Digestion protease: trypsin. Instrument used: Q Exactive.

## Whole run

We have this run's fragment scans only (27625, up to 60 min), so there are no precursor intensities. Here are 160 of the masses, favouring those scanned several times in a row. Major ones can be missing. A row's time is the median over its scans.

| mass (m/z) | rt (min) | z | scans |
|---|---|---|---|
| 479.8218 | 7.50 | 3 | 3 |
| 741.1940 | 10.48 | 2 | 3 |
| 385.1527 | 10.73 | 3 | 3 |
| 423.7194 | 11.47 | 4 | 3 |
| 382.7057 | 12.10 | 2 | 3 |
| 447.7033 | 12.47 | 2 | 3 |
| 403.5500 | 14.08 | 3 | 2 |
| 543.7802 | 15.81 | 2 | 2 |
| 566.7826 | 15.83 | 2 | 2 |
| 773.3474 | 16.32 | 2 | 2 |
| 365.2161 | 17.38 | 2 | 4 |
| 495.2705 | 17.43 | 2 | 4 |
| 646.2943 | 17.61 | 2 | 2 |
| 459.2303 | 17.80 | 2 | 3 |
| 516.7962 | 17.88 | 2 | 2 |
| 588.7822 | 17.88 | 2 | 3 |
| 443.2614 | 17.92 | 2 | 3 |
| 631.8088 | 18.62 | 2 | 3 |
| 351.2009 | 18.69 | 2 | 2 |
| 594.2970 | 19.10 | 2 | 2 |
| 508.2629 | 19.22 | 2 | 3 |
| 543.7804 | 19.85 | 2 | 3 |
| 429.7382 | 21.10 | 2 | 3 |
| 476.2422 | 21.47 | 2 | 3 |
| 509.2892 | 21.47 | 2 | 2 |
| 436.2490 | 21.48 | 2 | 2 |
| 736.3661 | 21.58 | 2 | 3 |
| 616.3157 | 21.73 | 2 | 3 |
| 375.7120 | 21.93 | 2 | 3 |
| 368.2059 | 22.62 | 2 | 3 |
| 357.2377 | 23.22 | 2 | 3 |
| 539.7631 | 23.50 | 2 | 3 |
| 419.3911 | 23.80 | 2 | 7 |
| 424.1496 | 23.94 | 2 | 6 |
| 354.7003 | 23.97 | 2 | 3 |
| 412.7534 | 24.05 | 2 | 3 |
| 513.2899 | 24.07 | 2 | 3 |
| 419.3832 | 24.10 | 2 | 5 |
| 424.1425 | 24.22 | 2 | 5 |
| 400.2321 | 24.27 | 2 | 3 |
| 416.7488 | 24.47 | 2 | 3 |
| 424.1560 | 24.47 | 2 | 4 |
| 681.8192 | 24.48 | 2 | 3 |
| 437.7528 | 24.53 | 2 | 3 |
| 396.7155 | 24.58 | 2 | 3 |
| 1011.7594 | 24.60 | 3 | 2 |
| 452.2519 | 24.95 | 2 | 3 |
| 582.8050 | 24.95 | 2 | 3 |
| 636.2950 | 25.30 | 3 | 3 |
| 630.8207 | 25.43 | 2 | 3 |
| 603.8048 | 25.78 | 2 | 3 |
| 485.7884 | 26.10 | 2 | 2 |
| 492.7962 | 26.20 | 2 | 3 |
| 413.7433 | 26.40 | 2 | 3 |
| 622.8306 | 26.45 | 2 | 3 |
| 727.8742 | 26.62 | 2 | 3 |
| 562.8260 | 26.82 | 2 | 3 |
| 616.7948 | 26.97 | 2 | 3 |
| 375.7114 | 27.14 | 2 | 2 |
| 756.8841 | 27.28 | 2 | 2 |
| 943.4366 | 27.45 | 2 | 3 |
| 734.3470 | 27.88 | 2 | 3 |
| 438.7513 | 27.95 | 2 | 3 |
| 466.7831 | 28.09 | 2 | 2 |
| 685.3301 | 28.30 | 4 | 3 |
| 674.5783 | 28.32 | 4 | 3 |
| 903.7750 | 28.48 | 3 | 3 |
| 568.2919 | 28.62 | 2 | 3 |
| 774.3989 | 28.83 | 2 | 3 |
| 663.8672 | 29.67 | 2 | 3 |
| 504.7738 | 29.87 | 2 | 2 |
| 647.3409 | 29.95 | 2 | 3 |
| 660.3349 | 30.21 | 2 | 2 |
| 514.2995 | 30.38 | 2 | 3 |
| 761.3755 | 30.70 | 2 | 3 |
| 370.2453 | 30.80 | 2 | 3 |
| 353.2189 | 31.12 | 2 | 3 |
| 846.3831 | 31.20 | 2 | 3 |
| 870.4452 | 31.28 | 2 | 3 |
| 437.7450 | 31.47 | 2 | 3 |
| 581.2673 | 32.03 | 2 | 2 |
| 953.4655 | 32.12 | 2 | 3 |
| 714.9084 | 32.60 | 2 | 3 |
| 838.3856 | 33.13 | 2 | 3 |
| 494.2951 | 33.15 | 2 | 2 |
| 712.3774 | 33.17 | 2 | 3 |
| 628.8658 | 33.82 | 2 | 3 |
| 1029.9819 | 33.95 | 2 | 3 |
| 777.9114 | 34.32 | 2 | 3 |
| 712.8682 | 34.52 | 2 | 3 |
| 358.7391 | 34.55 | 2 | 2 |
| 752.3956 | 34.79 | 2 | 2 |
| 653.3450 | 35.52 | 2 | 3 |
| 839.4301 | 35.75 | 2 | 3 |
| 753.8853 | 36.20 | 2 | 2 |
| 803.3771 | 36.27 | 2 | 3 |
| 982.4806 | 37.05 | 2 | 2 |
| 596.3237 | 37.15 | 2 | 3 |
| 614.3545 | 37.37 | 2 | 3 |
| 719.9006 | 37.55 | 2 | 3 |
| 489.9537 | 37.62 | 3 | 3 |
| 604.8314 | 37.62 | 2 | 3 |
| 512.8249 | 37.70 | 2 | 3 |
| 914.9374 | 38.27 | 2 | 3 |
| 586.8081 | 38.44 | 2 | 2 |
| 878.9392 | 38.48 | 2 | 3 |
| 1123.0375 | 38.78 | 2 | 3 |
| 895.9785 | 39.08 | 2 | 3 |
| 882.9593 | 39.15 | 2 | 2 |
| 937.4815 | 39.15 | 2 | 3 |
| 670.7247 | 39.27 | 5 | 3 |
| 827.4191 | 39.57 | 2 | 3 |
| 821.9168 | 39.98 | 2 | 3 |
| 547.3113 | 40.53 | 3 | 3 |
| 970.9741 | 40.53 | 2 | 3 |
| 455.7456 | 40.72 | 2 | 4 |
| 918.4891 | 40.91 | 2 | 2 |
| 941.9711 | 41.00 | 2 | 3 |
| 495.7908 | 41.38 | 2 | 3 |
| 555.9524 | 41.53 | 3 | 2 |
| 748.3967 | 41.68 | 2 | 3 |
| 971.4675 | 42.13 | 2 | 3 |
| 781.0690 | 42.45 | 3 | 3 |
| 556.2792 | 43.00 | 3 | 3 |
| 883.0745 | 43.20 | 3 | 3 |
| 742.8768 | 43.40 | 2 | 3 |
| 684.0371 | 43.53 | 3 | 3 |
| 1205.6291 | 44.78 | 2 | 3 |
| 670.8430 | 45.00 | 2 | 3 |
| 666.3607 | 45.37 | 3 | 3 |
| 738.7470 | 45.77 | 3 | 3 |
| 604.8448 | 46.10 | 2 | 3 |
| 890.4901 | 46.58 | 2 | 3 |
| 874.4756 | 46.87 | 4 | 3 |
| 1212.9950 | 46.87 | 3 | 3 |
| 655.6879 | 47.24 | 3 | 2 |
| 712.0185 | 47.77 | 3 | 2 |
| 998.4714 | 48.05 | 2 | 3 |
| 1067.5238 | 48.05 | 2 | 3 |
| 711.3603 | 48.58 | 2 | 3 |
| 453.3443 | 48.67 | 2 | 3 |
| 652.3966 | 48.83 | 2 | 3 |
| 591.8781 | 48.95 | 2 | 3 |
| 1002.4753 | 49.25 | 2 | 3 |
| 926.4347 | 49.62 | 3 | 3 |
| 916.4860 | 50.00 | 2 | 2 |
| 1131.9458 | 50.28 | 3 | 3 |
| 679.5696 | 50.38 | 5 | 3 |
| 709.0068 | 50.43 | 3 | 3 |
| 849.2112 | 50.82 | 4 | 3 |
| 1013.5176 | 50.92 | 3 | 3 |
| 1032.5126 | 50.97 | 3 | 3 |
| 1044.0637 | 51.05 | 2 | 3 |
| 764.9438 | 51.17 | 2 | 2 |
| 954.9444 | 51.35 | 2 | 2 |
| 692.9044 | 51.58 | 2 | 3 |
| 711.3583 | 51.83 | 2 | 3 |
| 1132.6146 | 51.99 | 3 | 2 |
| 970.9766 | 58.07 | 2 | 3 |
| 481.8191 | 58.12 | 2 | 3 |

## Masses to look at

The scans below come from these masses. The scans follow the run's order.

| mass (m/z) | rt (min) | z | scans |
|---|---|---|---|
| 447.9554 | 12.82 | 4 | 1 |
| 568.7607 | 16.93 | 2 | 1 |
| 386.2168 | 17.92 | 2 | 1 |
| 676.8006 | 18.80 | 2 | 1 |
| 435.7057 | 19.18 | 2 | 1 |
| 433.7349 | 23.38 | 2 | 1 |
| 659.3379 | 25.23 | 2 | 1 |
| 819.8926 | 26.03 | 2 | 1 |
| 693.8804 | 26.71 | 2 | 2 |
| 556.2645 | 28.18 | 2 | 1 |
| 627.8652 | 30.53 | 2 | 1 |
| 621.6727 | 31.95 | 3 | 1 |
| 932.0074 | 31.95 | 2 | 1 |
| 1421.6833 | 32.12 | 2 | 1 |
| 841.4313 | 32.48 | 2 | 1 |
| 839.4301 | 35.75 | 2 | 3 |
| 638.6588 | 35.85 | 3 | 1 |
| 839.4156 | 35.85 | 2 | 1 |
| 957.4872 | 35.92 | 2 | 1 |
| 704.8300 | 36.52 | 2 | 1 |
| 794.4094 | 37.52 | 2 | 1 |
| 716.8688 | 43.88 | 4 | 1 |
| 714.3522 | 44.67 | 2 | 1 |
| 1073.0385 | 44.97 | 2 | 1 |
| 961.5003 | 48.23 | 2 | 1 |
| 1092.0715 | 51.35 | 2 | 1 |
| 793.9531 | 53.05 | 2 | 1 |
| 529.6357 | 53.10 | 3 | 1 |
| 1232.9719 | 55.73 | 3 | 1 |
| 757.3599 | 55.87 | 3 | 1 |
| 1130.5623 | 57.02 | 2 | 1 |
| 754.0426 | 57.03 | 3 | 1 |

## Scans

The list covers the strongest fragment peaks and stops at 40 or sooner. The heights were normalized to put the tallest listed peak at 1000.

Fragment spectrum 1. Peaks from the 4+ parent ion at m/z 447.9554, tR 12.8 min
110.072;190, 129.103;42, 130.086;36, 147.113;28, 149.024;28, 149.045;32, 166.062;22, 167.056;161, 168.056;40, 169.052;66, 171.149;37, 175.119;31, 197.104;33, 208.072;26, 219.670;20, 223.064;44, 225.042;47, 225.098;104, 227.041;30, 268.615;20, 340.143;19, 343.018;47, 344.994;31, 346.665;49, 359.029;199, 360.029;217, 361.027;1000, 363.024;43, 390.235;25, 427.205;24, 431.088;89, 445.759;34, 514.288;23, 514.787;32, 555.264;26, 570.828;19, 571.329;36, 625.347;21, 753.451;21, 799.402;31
Matched peaks: y1 +K 147.113; y4 +GSV 390.235; y9 799.402; b2 +SH 225.098; b5 2+ +SSH 268.615; y1-H2O 129.103; y1-NH3 130.086; a2 197.104; H immonium 110.072
Top hit: SHSSHETSHGGASHGSVK, probable

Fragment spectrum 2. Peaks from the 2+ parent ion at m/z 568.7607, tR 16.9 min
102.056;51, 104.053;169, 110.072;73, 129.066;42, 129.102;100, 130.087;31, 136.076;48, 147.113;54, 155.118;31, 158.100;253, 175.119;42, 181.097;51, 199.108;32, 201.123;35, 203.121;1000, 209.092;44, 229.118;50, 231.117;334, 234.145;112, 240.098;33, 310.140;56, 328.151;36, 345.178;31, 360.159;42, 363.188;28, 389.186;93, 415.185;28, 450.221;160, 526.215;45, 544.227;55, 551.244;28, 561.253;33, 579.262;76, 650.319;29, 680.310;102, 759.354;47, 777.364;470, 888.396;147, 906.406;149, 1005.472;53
Matched peaks: y1 +K 147.113; y2 +S 234.145; y3 +E 363.188; y4 +S 450.221; y5 +E 579.262; y6 +T 680.310; y7 +P 777.364; y7 2+ 389.186; y8 +E 906.406; y9 +V 1005.472; b2 +MV 231.117; b3 +E 360.159; y1-H2O 129.102; y1-NH3 130.087; y3-H2O 345.178; y5-H2O 561.253; y7-H2O 759.354; y8-H2O 888.396; a2 203.121; PT-H2O internal 181.097; PT internal 199.108; VE-CO internal 201.123; VE internal 229.118; EPT-H2O internal 310.140; EPT internal 328.151; PTES internal 415.185; PTESE internal 544.227; E immonium 102.056; M immonium 104.053
Top hit: MVEPTESESK, confident

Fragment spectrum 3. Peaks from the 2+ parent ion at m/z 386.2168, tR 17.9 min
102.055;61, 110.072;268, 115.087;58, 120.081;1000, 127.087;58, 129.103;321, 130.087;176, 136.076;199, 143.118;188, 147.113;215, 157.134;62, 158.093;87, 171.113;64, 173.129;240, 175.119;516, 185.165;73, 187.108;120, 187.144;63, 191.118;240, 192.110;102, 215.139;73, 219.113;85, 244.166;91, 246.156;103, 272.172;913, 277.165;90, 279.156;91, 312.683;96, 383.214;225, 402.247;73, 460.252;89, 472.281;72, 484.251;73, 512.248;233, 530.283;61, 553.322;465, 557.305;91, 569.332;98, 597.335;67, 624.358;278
Matched peaks: y1 +R 175.119; y2 +A 246.156; y3 +H 383.214; y5 +GI 553.322; y5 2+ 277.165; y6 +A 624.358; y6 2+ 312.683; b2 +FA 219.113; y1-NH3 158.093; a2 191.118; GI-CO internal 143.118; GI internal 171.113; H immonium 110.072; F immonium 120.081
Top hit: FAGIHAR, confident

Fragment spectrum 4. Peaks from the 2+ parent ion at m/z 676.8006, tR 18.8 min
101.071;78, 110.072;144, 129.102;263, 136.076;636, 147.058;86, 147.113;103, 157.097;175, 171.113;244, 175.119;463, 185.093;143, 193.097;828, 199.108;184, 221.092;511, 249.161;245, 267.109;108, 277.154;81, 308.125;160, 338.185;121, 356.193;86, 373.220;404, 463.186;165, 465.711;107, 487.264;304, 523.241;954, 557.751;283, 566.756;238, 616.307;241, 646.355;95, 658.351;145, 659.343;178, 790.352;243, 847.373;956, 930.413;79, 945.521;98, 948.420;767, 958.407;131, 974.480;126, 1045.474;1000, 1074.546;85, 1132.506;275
Matched peaks: y1 +R 175.119; y3 +PT 373.220; y4 +N 487.264; y5 +E 616.307; y6 +C(+71.04) 790.352; y7 +G 847.373; y8 +T 948.420; y9 +P 1045.474; y9 2+ 523.241; y10 +S 1132.506; y10 2+ 566.756; b2 +GY 221.092; b3 +S 308.125; y3-NH3 356.193; y8-H2O 930.413; y8-H2O 2+ 465.711; y10-H2O 2+ 557.751; a2 193.097; SP-CO internal 157.097; PT-CO internal 171.113; SP internal 185.093; PT internal 199.108; Y immonium 136.076
Top hit: GYSPTGC(+71.04)ENPTR, confident

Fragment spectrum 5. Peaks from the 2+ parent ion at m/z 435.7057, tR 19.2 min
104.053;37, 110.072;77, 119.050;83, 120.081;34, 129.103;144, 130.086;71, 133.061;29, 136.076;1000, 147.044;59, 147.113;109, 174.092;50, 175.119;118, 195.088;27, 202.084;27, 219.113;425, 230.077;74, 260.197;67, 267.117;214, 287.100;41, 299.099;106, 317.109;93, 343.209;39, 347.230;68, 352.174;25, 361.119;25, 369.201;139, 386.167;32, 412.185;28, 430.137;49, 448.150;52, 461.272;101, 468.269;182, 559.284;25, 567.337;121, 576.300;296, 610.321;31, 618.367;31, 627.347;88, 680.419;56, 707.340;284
Matched peaks: y1 +K 147.113; y2 +L 260.197; y3 +S 347.230; y4 +N 461.272; y5 +D 576.300; y6 +M 707.340; y1-H2O 129.103; y1-NH3 130.086; a2 267.117; NS internal 202.084; DN internal 230.077; DNS-H2O internal 299.099; DNS internal 317.109; MDN internal 361.119; MDNS internal 448.150; M immonium 104.053; Y immonium 136.076
Top hit: YMDNSLK, confident
Probably mixed in: IKDNGVIVVGHR, 3+, precursor 436.26. Ions: y1 175.119; y3 369.201; y4 468.269; y5 567.337; b6 627.347; y6 680.419

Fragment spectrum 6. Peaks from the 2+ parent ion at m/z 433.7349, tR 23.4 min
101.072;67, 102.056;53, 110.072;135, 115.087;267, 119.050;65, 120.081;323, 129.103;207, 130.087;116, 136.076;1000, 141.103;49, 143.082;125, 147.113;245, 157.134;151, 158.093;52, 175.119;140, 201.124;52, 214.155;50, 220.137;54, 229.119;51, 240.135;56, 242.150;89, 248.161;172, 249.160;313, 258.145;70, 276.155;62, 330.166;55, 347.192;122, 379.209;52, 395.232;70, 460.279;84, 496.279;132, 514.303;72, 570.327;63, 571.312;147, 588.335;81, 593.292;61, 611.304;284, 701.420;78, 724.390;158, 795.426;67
Matched peaks: y1 +K 147.113; y2 +T 248.161; y3 +F 395.232; y4 +T 496.279; y5 +D 611.304; y6 +I 724.390; y7 +A 795.426; b2 +AA 143.082; y1-H2O 129.103; y1-NH3 130.087; y5-H2O 593.292; a2 115.087; IDT internal 330.166; F immonium 120.081
Top hit: AAIDTFTK, confident

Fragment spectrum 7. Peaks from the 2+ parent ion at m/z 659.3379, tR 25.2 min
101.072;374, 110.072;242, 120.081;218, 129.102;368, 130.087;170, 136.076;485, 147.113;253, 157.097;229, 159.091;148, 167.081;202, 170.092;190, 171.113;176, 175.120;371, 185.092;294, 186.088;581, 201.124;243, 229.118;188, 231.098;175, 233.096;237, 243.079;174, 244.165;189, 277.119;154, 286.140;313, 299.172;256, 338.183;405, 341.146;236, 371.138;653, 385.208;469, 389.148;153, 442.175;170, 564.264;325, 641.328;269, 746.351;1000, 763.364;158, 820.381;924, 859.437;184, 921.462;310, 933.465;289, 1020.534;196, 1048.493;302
Matched peaks: y1 +K 147.113; y6 564.264; y8 +AQ 763.364; y9 +G 820.381; y10 +I 933.465; y11 +D 1048.493; b2 +VG 157.097; b4 +LD 385.208; y1-NH3 130.087; a2 129.102; GLD internal 286.140; Q immonium 101.072
Top hit: VGLDIGAQGGSSEK, confident

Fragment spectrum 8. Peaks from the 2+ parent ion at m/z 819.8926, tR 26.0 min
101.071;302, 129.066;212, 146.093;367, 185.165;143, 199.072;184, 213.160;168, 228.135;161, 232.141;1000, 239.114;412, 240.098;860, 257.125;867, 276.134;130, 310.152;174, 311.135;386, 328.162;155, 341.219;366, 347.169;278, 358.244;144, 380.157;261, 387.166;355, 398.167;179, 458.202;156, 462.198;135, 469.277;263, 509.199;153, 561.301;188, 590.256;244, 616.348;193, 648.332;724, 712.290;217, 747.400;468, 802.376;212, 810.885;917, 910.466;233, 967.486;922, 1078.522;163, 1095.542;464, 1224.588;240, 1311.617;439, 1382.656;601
Matched peaks: y2 +GR 232.141; y3 +D 347.169; y5 +TL 561.301; y6 +S 648.332; y7 +V 747.400; y8 +Y 910.466; y9 +G 967.486; y10 +Q 1095.542; y11 +E 1224.588; y12 +S 1311.617; y13 +A 1382.656; b2 +QQ 257.125; b3 +A 328.162; y10-NH3 1078.522; b2-H2O 239.114; b2-NH3 240.098; b3-H2O 310.152; b3-NH3 311.135; b4-NH3 398.167; b7-NH3 712.290; a1 101.071; precursor-H2O 2+ 810.885
Top hit: QQASEQGYVSTLDGR, confident

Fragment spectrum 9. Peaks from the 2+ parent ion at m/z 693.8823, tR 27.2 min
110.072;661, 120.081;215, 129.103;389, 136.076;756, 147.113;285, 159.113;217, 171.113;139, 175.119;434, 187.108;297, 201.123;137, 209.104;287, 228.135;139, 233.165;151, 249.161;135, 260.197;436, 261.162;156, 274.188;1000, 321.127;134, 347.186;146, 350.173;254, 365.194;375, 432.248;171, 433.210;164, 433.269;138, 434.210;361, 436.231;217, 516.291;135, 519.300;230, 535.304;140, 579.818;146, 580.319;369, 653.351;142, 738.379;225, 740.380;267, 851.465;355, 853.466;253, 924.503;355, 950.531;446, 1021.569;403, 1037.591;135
Matched peaks: y1 +R 175.119; y4 +QVN 516.291; y5 +H 653.351; y6 +S 740.380; y7 +L 853.466; y8 +A 924.503; y9 +L 1037.591; y9 2+ 519.300; b2 +SV 187.108; b3 +Y 350.173; a2 159.113; H immonium 110.072; Y immonium 136.076
Top hit: SVYLALSHQVNR, confident
Probably mixed in: LNHAVLYVSDVR, 2+, precursor 693.38. Ions: b2 228.135; y2 274.188; b3 365.194; b4 436.231; b5 535.304; y6 738.379; y7 851.465; y8 950.531; y9 1021.569

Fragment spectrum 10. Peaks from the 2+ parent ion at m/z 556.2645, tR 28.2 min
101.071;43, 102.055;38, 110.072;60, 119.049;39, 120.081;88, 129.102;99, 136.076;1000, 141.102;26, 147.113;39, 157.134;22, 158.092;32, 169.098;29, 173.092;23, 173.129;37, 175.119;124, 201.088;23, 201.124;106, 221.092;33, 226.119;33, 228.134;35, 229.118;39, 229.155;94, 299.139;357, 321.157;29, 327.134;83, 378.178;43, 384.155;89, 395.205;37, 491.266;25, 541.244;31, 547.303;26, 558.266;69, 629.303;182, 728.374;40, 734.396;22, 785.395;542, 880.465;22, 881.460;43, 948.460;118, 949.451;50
Matched peaks: y1 +R 175.119; y3 +GY 395.205; y4 +Y 558.266; y5 +A 629.303; y6 +V 728.374; y7 +G 785.395; y8 +Y 948.460; b2 +YY 327.134; b3 +G 384.155; y1-NH3 158.092; y2-NH3 321.157; y3-NH3 378.178; y4-NH3 541.244; a2 299.139; YG internal 221.092; GVA internal 228.134; Y immonium 136.076
Top hit: YYGVAYGYR, confident

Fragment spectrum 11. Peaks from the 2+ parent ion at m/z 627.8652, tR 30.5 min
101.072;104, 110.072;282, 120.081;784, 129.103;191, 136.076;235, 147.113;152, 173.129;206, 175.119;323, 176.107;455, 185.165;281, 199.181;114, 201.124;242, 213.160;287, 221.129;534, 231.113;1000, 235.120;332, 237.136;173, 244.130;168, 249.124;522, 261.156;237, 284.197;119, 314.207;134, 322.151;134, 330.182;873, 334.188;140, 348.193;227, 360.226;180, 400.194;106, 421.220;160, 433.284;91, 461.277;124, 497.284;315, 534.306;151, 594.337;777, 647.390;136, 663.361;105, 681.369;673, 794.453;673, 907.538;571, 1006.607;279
Matched peaks: y1 +K 147.113; y2 +N 261.156; y3 +V 360.226; y4 +H 497.284; y5 +P 594.337; y6 +S 681.369; y7 +I 794.453; y8 +L 907.538; y9 +V 1006.607; b2 +FT 249.124; b3 +V 348.193; b4 +L 461.277; y1-H2O 129.103; y2-NH3 244.130; y6-H2O 663.361; b2-H2O 231.113; b3-H2O 330.182; a2 221.129; a4 433.284; TV-CO internal 173.129; VL-CO internal 185.165; TV internal 201.124; VL internal 213.160; PH internal 235.120; HV internal 237.136; TVL internal 314.207; SPH internal 322.151; PHV internal 334.188; SPHV internal 421.220; H immonium 110.072; F immonium 120.081
Top hit: FTVLISPHVNK, confident

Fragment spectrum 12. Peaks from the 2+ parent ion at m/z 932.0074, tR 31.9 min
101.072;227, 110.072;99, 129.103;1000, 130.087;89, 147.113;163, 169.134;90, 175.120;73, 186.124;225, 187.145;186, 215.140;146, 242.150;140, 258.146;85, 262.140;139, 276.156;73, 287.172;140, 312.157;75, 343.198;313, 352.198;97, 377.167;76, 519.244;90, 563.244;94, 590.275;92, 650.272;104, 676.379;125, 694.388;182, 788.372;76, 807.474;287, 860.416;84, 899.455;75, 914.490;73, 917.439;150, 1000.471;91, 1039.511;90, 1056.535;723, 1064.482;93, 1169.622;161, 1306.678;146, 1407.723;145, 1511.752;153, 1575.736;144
Matched peaks: y1 +K 147.113; y2 +E 276.156; y4 +NE 519.244; y5 +A 590.275; y9 1056.535; y10 +L 1169.622; y11 +H 1306.678; y12 +T 1407.723; b2 +TL 215.140; b3 +Q 343.198; b6 +ITH 694.388; b7 +L 807.474; y1-H2O 129.103; y1-NH3 130.087; y2-H2O 258.146; y9-NH3 1039.511; b6-H2O 676.379; a2 187.145; LQ internal 242.150; ITH internal 352.198; Q immonium 101.072; H immonium 110.072
Top hit: TLQITHLPLQQANEEK, confident

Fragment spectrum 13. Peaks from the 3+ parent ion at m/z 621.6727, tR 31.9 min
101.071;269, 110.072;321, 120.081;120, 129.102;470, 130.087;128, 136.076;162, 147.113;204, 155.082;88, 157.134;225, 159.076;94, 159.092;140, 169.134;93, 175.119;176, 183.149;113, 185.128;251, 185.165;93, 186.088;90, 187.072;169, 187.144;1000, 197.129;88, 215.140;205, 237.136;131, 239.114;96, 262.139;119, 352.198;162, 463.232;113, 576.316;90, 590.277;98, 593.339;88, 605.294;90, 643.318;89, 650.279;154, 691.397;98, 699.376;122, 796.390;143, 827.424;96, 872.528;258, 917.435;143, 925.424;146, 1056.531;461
The same neutral mass as scan 12, at another charge and at about the same time. Recurring here: scan 12's b2, y1, y5 and y9.
Matched peaks: y1 +K 147.113; y5 590.277; y9 1056.531; b2 +TL 215.140; y1-H2O 129.102; y1-NH3 130.087; y10-H2O 2+ 576.316; b2-H2O 197.129; a2 187.144; ITH internal 352.198; Q immonium 101.071; H immonium 110.072
Top hit: TLQITHLPLQQANEEK, probable

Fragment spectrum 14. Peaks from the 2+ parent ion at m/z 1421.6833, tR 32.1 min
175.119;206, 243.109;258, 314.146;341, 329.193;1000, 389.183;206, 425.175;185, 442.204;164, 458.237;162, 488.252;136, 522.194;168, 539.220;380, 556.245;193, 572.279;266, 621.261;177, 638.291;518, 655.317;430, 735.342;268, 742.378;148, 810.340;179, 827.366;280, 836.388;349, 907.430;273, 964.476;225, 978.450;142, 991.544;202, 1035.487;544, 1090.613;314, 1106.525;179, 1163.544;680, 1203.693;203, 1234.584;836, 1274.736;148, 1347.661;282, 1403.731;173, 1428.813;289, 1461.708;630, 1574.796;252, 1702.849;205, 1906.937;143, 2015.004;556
Matched peaks: y1 +R 175.119; y3 +PG 329.193; y4 +E 458.237; y5 +N 572.279; y6 +Y 735.342; y7 +T 836.388; y8 +A 907.430; y10 +GA 1035.487; y11 +A 1106.525; y12 +G 1163.544; y13 +A 1234.584; y14 +I 1347.661; y15 +N 1461.708; y16 +I 1574.796; y18 +GA 1702.849; y21 +PNT 2015.004; b3 +AGN 243.109; b4 +A 314.146; b5 +Q 442.204; b6 +N 556.245; b7 +V 655.317; b9 +GD 827.366; b5-NH3 425.175; b6-NH3 539.220; b7-NH3 638.291; b9-NH3 810.340
Top hit: AGNAQNVGDPNTGAINIAGAGAATYNEPGR isolated at M+1, confident

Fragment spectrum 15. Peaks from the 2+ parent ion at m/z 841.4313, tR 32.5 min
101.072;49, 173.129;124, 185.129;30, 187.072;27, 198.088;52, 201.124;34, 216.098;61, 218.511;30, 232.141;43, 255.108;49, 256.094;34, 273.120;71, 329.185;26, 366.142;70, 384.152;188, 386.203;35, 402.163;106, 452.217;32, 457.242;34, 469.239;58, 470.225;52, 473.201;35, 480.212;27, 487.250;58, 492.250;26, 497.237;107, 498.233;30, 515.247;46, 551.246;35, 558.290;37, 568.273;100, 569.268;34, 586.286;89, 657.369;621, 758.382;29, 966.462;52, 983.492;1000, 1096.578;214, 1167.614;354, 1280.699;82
Matched peaks: y2 +GR 232.141; y6 657.369; y9 +PND 983.492; y9 2+ 492.250; y10 +L 1096.578; y11 +A 1167.614; y12 +I 1280.699; b2 +EG 187.072; b4 +SQ 402.163; b5 +I 515.247; b6 +A 586.286; y9-NH3 966.462; b3-H2O 256.094; b4-H2O 384.152; b5-H2O 497.237; b6-H2O 568.273; a5 487.250; a6 558.290; IA internal 185.129; SQ-H2O internal 198.088; SQ internal 216.098; GSQ-H2O internal 255.108; GSQ internal 273.120; SQI internal 329.185; GSQI internal 386.203; Q immonium 101.072
Top hit: EGSQIALPNDPTNLGR, probable

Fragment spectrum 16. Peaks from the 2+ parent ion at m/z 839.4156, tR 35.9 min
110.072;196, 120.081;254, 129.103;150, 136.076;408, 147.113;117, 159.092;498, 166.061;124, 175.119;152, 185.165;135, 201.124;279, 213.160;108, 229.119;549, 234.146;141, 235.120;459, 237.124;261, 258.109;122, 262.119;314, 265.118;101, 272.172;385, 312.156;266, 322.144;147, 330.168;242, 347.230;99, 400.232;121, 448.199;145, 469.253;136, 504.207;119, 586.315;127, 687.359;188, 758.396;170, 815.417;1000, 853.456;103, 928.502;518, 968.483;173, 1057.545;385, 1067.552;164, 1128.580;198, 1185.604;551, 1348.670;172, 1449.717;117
Matched peaks: y1 +R 175.119; y2 +P 272.172; y3 +Q 400.232; y4 +W 586.315; y5 +T 687.359; y6 +A 758.396; y7 +G 815.417; y8 +I 928.502; y9 +E 1057.545; y10 +A 1128.580; y11 +G 1185.604; y12 +Y 1348.670; y13 +T 1449.717; b2 +VE 229.119; b3 +T 330.168; b3-H2O 312.156; a2 201.124; TY-CO internal 237.124; GAE internal 258.109; TY internal 265.118; Y immonium 136.076; W immonium 159.092
Top hit: VETYGAEIGATWQPR, confident

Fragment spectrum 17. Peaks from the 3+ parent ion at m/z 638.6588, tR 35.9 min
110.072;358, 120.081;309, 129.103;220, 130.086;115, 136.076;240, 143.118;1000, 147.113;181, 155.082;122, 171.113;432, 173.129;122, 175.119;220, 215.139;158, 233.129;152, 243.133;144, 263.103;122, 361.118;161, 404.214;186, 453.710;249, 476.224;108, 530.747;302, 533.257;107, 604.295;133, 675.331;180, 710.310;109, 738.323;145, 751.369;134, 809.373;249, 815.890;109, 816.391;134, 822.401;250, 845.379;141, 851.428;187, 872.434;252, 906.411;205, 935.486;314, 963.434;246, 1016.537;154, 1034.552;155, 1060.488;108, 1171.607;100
Matched peaks: y1 +K 147.113; y4 +GAE 404.214; y5 +E 533.257; y6 +A 604.295; y7 +A 675.331; y8 +F 822.401; y9 +L 935.486; y10 +V 1034.552; y11 +H 1171.607; y14 2+ +NSE 751.369; y15 2+ +E 815.890; y16 2+ +L 872.434; b2 +AV 171.113; y1-H2O 129.103; y1-NH3 130.086; y10-H2O 1016.537; a2 143.118; LE-CO internal 215.139; LE internal 243.133; H immonium 110.072; F immonium 120.081; y15 2+ 13C 816.391
Top hit: AVLENSEHVLFAAEGAEK, confident

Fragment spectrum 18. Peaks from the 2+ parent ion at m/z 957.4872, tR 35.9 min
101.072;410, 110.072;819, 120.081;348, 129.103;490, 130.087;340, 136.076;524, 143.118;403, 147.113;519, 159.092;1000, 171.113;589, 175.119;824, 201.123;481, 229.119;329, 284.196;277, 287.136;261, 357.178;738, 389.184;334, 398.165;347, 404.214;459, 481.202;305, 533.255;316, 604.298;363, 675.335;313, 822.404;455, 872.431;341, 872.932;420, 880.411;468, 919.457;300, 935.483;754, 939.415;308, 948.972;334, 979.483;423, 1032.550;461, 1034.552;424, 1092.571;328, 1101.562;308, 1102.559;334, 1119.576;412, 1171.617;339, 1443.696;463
The same neutral mass as scan 17, at another charge and at about the same time. Shared peaks include that scan's y5, y6, y7, y8, y9, y10, y11 and y16 2+.
Matched peaks: y1 +K 147.113; y4 +GAE 404.214; y5 +E 533.255; y6 +A 604.298; y7 +A 675.335; y8 +F 822.404; y9 +L 935.483; y10 +V 1034.552; y11 +H 1171.617; y16 2+ 872.431; b2 +AV 171.113; b3 +L 284.196; b8 880.411; b9 +V 979.483; b10 +L 1092.571; y1-H2O 129.103; y1-NH3 130.087; a2 143.118; precursor-NH3 2+ 948.972; LEN internal 357.178; H immonium 110.072; F immonium 120.081; y16 2+ 13C 872.932
Top hit: AVLENSEHVLFAAEGAEK, confident

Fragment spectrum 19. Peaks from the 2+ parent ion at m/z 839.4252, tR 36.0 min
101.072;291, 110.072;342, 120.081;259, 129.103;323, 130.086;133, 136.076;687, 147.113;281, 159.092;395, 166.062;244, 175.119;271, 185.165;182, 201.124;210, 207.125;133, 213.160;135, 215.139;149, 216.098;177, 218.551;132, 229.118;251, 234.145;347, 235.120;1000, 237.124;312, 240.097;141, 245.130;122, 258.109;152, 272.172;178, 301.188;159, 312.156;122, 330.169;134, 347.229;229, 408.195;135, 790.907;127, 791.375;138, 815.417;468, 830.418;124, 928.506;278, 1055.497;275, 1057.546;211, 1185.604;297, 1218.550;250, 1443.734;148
The same precursor as scan 16 and at about the same time. Recurring here: that scan's b2, b3, y1, y2, y7, y8, y9 and y11.
Matched peaks: y1 +R 175.119; y2 +P 272.172; y7 815.417; y8 +I 928.506; y9 +E 1057.546; y11 +GA 1185.604; b2 +VE 229.118; b3 +T 330.169; b3-H2O 312.156; a2 201.124; precursor-H2O 2+ 830.418; GAE-H2O internal 240.097; GAE internal 258.109; Q immonium 101.072; Y immonium 136.076; W immonium 159.092
Top hit: VETYGAEIGATWQPR, probable

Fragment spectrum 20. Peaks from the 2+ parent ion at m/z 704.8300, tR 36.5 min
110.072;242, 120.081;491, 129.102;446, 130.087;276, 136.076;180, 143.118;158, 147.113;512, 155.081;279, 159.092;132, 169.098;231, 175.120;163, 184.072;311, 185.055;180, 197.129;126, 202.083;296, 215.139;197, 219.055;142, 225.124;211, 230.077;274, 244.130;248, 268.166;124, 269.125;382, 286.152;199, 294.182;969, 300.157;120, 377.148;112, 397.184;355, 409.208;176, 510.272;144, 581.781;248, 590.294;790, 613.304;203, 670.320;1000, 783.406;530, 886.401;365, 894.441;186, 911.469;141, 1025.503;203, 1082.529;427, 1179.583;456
Matched peaks: y1 +K 147.113; y2 +F 294.182; y3 +D 409.208; y5 +GF 613.304; y6 +G 670.320; y7 +L 783.406; y8 +Q 911.469; y9 +N 1025.503; y10 +G 1082.529; y11 +P 1179.583; y11 2+ 590.294; b2 +ND 230.077; y1-H2O 129.102; y1-NH3 130.087; y8-NH3 894.441; y11-NH3 2+ 581.781; a2 202.083; PG internal 155.081; PGN internal 269.125; GGFD internal 377.148; PGNQ internal 397.184; PGNQL internal 510.272; F immonium 120.081
Top hit: NDPGNQLGGFDFK, confident

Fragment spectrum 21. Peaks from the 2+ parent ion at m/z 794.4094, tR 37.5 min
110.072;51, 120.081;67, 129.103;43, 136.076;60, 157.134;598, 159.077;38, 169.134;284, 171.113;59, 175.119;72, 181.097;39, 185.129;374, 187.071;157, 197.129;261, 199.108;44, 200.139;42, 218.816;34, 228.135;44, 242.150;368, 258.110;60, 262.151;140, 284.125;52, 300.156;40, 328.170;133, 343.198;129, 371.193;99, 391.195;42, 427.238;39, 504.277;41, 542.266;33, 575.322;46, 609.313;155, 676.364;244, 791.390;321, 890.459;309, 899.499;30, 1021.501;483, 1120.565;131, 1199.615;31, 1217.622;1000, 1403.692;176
Matched peaks: y1 +R 175.119; y2 +S 262.151; y3 +E 391.195; y4 +L 504.277; y6 +TA 676.364; y7 +D 791.390; y8 +V 890.459; y9 +M 1021.501; y10 +V 1120.565; y11 +P 1217.622; y11 2+ 609.313; y13 +GE 1403.692; b2 +AI 185.129; b3 +G 242.150; b4 +E 371.193; y11-H2O 1199.615; a2 157.134; a4 343.198; GE-CO internal 159.077; PV-CO internal 169.134; IG internal 171.113; GE internal 187.071; PV internal 197.129; GEP internal 284.125; IGE internal 300.156; PVM internal 328.170; PVMV internal 427.238; PVMVD internal 542.266
Top hit: AIGEPVMVDTALESR, confident

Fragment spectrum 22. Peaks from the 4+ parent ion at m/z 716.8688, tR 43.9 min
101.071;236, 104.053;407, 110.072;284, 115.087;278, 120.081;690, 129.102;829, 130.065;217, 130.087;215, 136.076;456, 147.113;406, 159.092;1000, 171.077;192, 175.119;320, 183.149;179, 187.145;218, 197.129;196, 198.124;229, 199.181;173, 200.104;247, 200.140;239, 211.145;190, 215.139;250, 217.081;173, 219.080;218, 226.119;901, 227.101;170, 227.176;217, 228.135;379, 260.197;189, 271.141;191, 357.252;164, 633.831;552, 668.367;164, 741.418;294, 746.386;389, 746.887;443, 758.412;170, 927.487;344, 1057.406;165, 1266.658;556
Matched peaks: y1 +K 147.113; y2 +I 260.197; y11 1266.658; y11 2+ 633.831; y13 2+ +PQ 746.386; b7 741.418; b8 +W 927.487; y1-H2O 129.102; y1-NH3 130.087; Q immonium 101.071; M immonium 104.053; H immonium 110.072; W immonium 159.092; y13 2+ 13C 746.887
Top hit: LKAEEGIWMTDVPQPELGHNDIMIK, likely; else LKAEEGIWMTNVPQPELGHNDIMIK isolated at M+1, unlikely

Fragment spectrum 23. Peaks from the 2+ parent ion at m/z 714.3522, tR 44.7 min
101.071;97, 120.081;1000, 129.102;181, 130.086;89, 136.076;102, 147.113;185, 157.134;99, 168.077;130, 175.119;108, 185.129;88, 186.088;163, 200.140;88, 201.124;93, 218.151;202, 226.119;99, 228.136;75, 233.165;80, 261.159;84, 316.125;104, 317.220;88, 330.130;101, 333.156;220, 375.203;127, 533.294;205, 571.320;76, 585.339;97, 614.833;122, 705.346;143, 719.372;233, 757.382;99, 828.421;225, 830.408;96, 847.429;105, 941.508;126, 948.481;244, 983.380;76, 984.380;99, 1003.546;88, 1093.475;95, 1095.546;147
Matched peaks: y1 +K 147.113; y2 +A 218.151; y3 +V 317.220; y5 +SE 533.294; y6 +W 719.372; y7 +Q 847.429; y8 +T 948.481; y9 +F 1095.546; b2 +QG 186.088; b3 +F 333.156; y1-H2O 129.102; y1-NH3 130.086; y2-H2O 200.140; y2-NH3 201.124; y7-NH3 830.408; b2-H2O 168.077; b9-H2O 1093.475; a1 101.071; precursor-H2O 2+ 705.346; F immonium 120.081
Top hit: QGFFTQWSEVAK, confident

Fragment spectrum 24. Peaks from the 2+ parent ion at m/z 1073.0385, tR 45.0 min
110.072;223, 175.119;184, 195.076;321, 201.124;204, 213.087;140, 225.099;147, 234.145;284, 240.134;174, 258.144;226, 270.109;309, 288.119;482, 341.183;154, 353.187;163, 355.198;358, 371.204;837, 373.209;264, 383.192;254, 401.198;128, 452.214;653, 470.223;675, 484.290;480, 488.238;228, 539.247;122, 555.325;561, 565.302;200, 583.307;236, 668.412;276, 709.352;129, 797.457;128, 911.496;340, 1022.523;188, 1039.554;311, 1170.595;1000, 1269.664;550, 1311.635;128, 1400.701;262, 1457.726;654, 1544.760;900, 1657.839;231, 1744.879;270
Matched peaks: y2 +SK 234.145; y3 +H 371.204; y4 +L 484.290; y5 +A 555.325; y6 +L 668.412; y7 +E 797.457; y8 +N 911.496; y9 +Q 1039.554; y10 +M 1170.595; y11 +V 1269.664; y12 +M 1400.701; y13 +G 1457.726; y14 +S 1544.760; y15 +L 1657.839; y16 +S 1744.879; b3 +ETG 288.119; b4 +L 401.198; b5 +S 488.238; y9-NH3 1022.523; b2-H2O 213.087; b3-H2O 270.109; b4-H2O 383.192; b5-H2O 470.223; b6-H2O 583.307; a4 373.209; LS internal 201.124; HS internal 225.099; GLS-H2O internal 240.134; GLS internal 258.144; H immonium 110.072
Top hit: ETGLSLSGMVMQNELALHSK, confident

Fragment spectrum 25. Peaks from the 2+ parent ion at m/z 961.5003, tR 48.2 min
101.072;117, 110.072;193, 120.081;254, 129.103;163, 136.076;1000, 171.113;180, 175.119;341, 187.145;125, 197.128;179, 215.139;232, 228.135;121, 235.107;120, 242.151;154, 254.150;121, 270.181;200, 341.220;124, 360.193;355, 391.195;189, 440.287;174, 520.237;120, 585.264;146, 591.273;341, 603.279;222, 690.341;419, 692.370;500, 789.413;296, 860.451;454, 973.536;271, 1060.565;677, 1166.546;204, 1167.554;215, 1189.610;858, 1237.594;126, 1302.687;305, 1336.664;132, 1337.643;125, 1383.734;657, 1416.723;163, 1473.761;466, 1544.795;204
Matched peaks: y1 +R 175.119; y3 +SE 391.195; y4 +E 520.237; y5 +A 591.273; y6 +V 690.341; y7 +V 789.413; y8 +A 860.451; y9 +L 973.536; y10 +S 1060.565; y11 +E 1189.610; y12 +L 1302.687; y13 +N 1416.723; y14 +G 1473.761; y15 +A 1544.795; b2 +LT 215.139; b2-H2O 197.128; b3-H2O 360.193; b6-NH3 603.279; a2 187.145; AV internal 171.113; NL internal 228.135; YA internal 235.107; AVV internal 270.181; AVVA internal 341.220; Y immonium 136.076
Top hit: LTYAGNLESLAVVAESER, confident

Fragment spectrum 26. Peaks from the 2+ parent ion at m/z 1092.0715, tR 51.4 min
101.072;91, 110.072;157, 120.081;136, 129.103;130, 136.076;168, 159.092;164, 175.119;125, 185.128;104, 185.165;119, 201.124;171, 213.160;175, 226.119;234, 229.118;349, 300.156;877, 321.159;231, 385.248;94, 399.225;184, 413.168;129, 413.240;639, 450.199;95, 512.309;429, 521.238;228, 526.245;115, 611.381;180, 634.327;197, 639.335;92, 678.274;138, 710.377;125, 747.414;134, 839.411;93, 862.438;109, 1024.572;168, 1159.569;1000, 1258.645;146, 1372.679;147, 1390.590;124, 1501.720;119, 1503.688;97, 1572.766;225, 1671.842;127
Matched peaks: y2 +C(+71.04)K 321.159; y3 +E 450.199; y4 +A 521.238; y5 +L 634.327; y6 +I 747.414; y7 +D 862.438; y10 +PAE 1159.569; y11 +V 1258.645; y12 +N 1372.679; y13 +E 1501.720; y14 +A 1572.766; y15 +V 1671.842; b2 +DI 229.118; b3 +A 300.156; b4 +I 413.240; b5 +V 512.309; b6 +V 611.381; b10 1024.572; y1-H2O 129.103; a2 201.124; a4 385.248; IA internal 185.128; IV-CO internal 185.165; IV internal 213.160; VVAE internal 399.225; PAED internal 413.168; PAEDIL internal 639.335
Top hit: DIAIVVAENVPAEDILAEC(+71.04)K, confident

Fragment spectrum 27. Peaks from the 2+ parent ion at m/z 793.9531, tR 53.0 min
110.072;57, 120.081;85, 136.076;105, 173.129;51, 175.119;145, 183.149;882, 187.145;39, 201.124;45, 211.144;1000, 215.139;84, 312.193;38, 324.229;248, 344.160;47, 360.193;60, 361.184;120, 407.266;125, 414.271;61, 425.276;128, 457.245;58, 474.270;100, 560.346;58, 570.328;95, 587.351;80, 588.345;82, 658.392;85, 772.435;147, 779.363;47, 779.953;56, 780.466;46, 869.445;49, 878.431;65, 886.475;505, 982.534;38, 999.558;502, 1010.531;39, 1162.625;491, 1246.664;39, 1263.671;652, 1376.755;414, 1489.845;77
Matched peaks: y1 +R 175.119; y3 +GE 361.184; y4 +L 474.270; y5 +L 587.351; y6 +A 658.392; y7 +N 772.435; y8 +N 886.475; y9 +I 999.558; y10 +Y 1162.625; y11 +T 1263.671; y12 +L 1376.755; y13 +L 1489.845; b2 +PL 211.144; b3 +L 324.229; b4 +T 425.276; b5 +Y 588.345; y3-NH3 344.160; y4-NH3 457.245; y8-NH3 869.445; b4-H2O 407.266; b5-H2O 570.328; b9-H2O 982.534; a2 183.149; a5 560.346; LT-CO internal 187.145; LT internal 215.139; Y immonium 136.076
Top hit: PLLTYINNALLGER, confident

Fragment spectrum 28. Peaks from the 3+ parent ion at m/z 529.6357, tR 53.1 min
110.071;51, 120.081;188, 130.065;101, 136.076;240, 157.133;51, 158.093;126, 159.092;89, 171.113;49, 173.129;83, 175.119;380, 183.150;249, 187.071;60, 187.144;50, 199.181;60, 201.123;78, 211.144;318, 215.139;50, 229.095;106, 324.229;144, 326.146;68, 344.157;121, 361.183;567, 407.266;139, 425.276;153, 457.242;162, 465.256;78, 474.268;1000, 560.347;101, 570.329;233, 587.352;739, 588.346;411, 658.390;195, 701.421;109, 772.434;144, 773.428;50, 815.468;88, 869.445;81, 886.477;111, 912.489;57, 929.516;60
The same neutral mass as scan 27, in a different charge state and at about the same time. Shared peaks include scan 27's b5, y1, y3, y4, y5, y6, y7 and y8.
Matched peaks: y1 +R 175.119; y3 +GE 361.183; y4 +L 474.268; y5 +L 587.352; y6 +A 658.390; y7 +N 772.434; y8 +N 886.477; b2 +PL 211.144; b3 +L 324.229; b4 +T 425.276; b5 +Y 588.346; b6 +I 701.421; b7 +N 815.468; b8 +N 929.516; y1-NH3 158.093; y3-NH3 344.157; y4-NH3 457.242; y8-NH3 869.445; b4-H2O 407.266; b5-H2O 570.329; b8-NH3 912.489; a2 183.150; a5 560.347; LG internal 171.113; GE internal 187.071; LT-CO internal 187.144; LT internal 215.139; NN internal 229.095; Y immonium 136.076
Top hit: PLLTYINNALLGER, confident

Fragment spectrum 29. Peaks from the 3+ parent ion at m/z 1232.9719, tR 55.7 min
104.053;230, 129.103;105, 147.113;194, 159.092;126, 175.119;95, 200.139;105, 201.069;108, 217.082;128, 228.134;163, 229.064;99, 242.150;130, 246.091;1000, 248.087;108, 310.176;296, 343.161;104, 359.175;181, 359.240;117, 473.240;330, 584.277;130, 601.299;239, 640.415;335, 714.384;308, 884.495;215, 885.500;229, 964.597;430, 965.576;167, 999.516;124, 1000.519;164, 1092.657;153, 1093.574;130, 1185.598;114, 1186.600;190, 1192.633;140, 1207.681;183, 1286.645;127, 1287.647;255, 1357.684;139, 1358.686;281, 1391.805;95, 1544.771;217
Matched peaks: y1 +R 175.119; y3 +IA 359.240; y6 +PAL 640.415; y9 +PLN 964.597; y10 +Q 1092.657; y11 +D 1207.681; y13 +AL 1391.805; b10 1093.574; b11 +V 1192.633; W immonium 159.092
Top hit: AIDHSLSQLQVGEEAQGWVQEALDQPLNPALIAR, probable
Probably mixed in: MNIDTDTQWATWDGILQYYK, 2+, precursor 1231.58. Ions: y1 147.113; b2 246.091; y2 310.176; b3 359.175; y3 473.240; y4 601.299; y5 714.384; y8 999.516; y9 1185.598; y10 1286.645; y11 1357.684

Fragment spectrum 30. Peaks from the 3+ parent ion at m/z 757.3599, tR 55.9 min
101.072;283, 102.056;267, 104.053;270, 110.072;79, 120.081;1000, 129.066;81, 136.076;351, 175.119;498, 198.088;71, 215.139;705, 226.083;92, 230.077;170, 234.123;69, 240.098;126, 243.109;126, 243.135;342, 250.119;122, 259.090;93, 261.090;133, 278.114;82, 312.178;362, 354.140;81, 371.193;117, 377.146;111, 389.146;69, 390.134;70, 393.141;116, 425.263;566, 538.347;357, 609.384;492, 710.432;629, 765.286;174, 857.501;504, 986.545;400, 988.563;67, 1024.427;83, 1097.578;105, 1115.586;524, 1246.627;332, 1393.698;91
Matched peaks: y1 +R 175.119; y2 +H 312.178; y3 +L 425.263; y4 +I 538.347; y5 +A 609.384; y6 +T 710.432; y7 +F 857.501; y8 +E 986.545; y9 +E 1115.586; y10 +M 1246.627; y11 +F 1393.698; b2 +LE 243.135; b3 +Q 371.193; y9-H2O 1097.578; a2 215.139; DN internal 230.077; QN internal 243.109; NY-CO internal 250.119; ME internal 261.090; NY internal 278.114; DNF internal 377.146; MEE internal 390.134; NYD internal 393.141; Q immonium 101.072; E immonium 102.056; M immonium 104.053; H immonium 110.072; F immonium 120.081; Y immonium 136.076
Top hit: LEQNYDNFMEEFTAILHR, confident

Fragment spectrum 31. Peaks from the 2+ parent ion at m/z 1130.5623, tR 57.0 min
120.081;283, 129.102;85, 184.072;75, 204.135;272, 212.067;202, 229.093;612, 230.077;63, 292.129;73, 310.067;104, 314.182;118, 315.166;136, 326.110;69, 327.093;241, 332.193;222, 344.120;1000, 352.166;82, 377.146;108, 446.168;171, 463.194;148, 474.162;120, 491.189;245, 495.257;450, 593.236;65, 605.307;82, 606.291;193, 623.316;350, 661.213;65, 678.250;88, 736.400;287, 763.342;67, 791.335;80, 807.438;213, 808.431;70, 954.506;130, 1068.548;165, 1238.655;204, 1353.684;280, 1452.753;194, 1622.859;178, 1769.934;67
Matched peaks: y2 +GK 204.135; y3 +Q 332.193; y4 +Y 495.257; y5 +Q 623.316; y6 +L 736.400; y7 +A 807.438; y8 +F 954.506; y9 +N 1068.548; y11 +GL 1238.655; y12 +D 1353.684; y13 +V 1452.753; y15 +GL 1622.859; y16 +F 1769.934; b2 +NN 229.093; b3 +D 344.120; b4 +F 491.189; y1-H2O 129.102; y3-H2O 314.182; y3-NH3 315.166; y5-NH3 606.291; b2-NH3 212.067; b3-H2O 326.110; b3-NH3 327.093; b4-NH3 474.162; b6-NH3 678.250; b7-NH3 791.335; a4 463.194; ND internal 230.077; QY internal 292.129; FFG internal 352.166; NDF internal 377.146; F immonium 120.081
Top hit: NNDFFGLVDGLNFALQYQGK, confident

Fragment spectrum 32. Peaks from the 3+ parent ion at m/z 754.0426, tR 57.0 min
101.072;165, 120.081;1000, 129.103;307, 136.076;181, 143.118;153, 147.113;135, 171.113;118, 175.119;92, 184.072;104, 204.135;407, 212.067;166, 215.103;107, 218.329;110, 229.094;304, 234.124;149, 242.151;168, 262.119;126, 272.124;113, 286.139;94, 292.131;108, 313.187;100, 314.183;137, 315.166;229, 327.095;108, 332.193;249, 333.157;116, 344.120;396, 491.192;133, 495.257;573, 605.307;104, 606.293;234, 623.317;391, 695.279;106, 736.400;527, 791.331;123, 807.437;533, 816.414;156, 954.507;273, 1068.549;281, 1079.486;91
The same neutral mass as scan 31, at another charge and at about the same time. Shared peaks include that scan's y2, y3, y4, y5, y6, y7, y8 and y9.
Matched peaks: y1 +K 147.113; y2 +G 204.135; y3 +Q 332.193; y4 +Y 495.257; y5 +Q 623.317; y6 +L 736.400; y7 +A 807.437; y8 +F 954.507; y9 +N 1068.549; b2 +NN 229.094; b3 +D 344.120; b4 +F 491.192; b6 +FG 695.279; b10 1079.486; y1-H2O 129.103; y3-H2O 314.183; y3-NH3 315.166; y5-NH3 606.293; b2-NH3 212.067; b3-NH3 327.095; b7-NH3 791.331; GL-CO internal 143.118; GL internal 171.113; VD internal 215.103; NF-CO internal 234.124; LQ internal 242.151; NF internal 262.119; VDG internal 272.124; DGL internal 286.139; QY internal 292.131; ALQ internal 313.187; NFA internal 333.157; Q immonium 101.072; F immonium 120.081; Y immonium 136.076
Top hit: NNDFFGLVDGLNFALQYQGK, confident

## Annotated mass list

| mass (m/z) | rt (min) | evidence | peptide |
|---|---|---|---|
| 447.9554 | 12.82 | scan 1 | SHSSHETSHGGASHGSVK |
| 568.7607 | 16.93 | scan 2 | MVEPTESESK |
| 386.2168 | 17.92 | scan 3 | FAGIHAR |
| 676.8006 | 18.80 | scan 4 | GYSPTGC(+71.04)ENPTR |
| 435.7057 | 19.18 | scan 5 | YMDNSLK |
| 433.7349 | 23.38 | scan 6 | AAIDTFTK |
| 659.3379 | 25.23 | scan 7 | VGLDIGAQGGSSEK |
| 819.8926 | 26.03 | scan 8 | QQASEQGYVSTLDGR |
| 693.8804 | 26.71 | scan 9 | SVYLALSHQVNR |
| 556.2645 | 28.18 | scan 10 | YYGVAYGYR |
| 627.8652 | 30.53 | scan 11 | FTVLISPHVNK |
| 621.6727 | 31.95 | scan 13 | TLQITHLPLQQANEEK |
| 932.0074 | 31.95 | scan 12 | TLQITHLPLQQANEEK |
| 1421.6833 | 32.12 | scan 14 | AGNAQNVGDPNTGAINIAGAGAATYNEPGR isolated at M+1 |
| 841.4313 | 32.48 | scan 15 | EGSQIALPNDPTNLGR |
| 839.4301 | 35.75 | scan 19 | VETYGAEIGATWQPR |
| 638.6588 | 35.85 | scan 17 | AVLENSEHVLFAAEGAEK |
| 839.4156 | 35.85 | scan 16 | VETYGAEIGATWQPR |
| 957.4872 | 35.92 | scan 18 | AVLENSEHVLFAAEGAEK |
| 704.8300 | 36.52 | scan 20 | NDPGNQLGGFDFK |
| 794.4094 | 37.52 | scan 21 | AIGEPVMVDTALESR |
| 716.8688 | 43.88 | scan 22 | LKAEEGIWMTDVPQPELGHNDIMIK (uncertain) |
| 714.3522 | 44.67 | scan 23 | QGFFTQWSEVAK |
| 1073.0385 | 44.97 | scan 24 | ETGLSLSGMVMQNELALHSK |
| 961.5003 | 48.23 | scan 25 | LTYAGNLESLAVVAESER |
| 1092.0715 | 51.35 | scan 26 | DIAIVVAENVPAEDILAEC(+71.04)K |
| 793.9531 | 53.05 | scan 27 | PLLTYINNALLGER |
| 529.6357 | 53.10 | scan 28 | PLLTYINNALLGER |
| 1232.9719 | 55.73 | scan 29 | AIDHSLSQLQVGEEAQGWVQEALDQPLNPALIAR |
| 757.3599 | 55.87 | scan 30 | LEQNYDNFMEEFTAILHR |
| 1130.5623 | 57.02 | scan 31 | NNDFFGLVDGLNFALQYQGK |
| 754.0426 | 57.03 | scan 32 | NNDFFGLVDGLNFALQYQGK |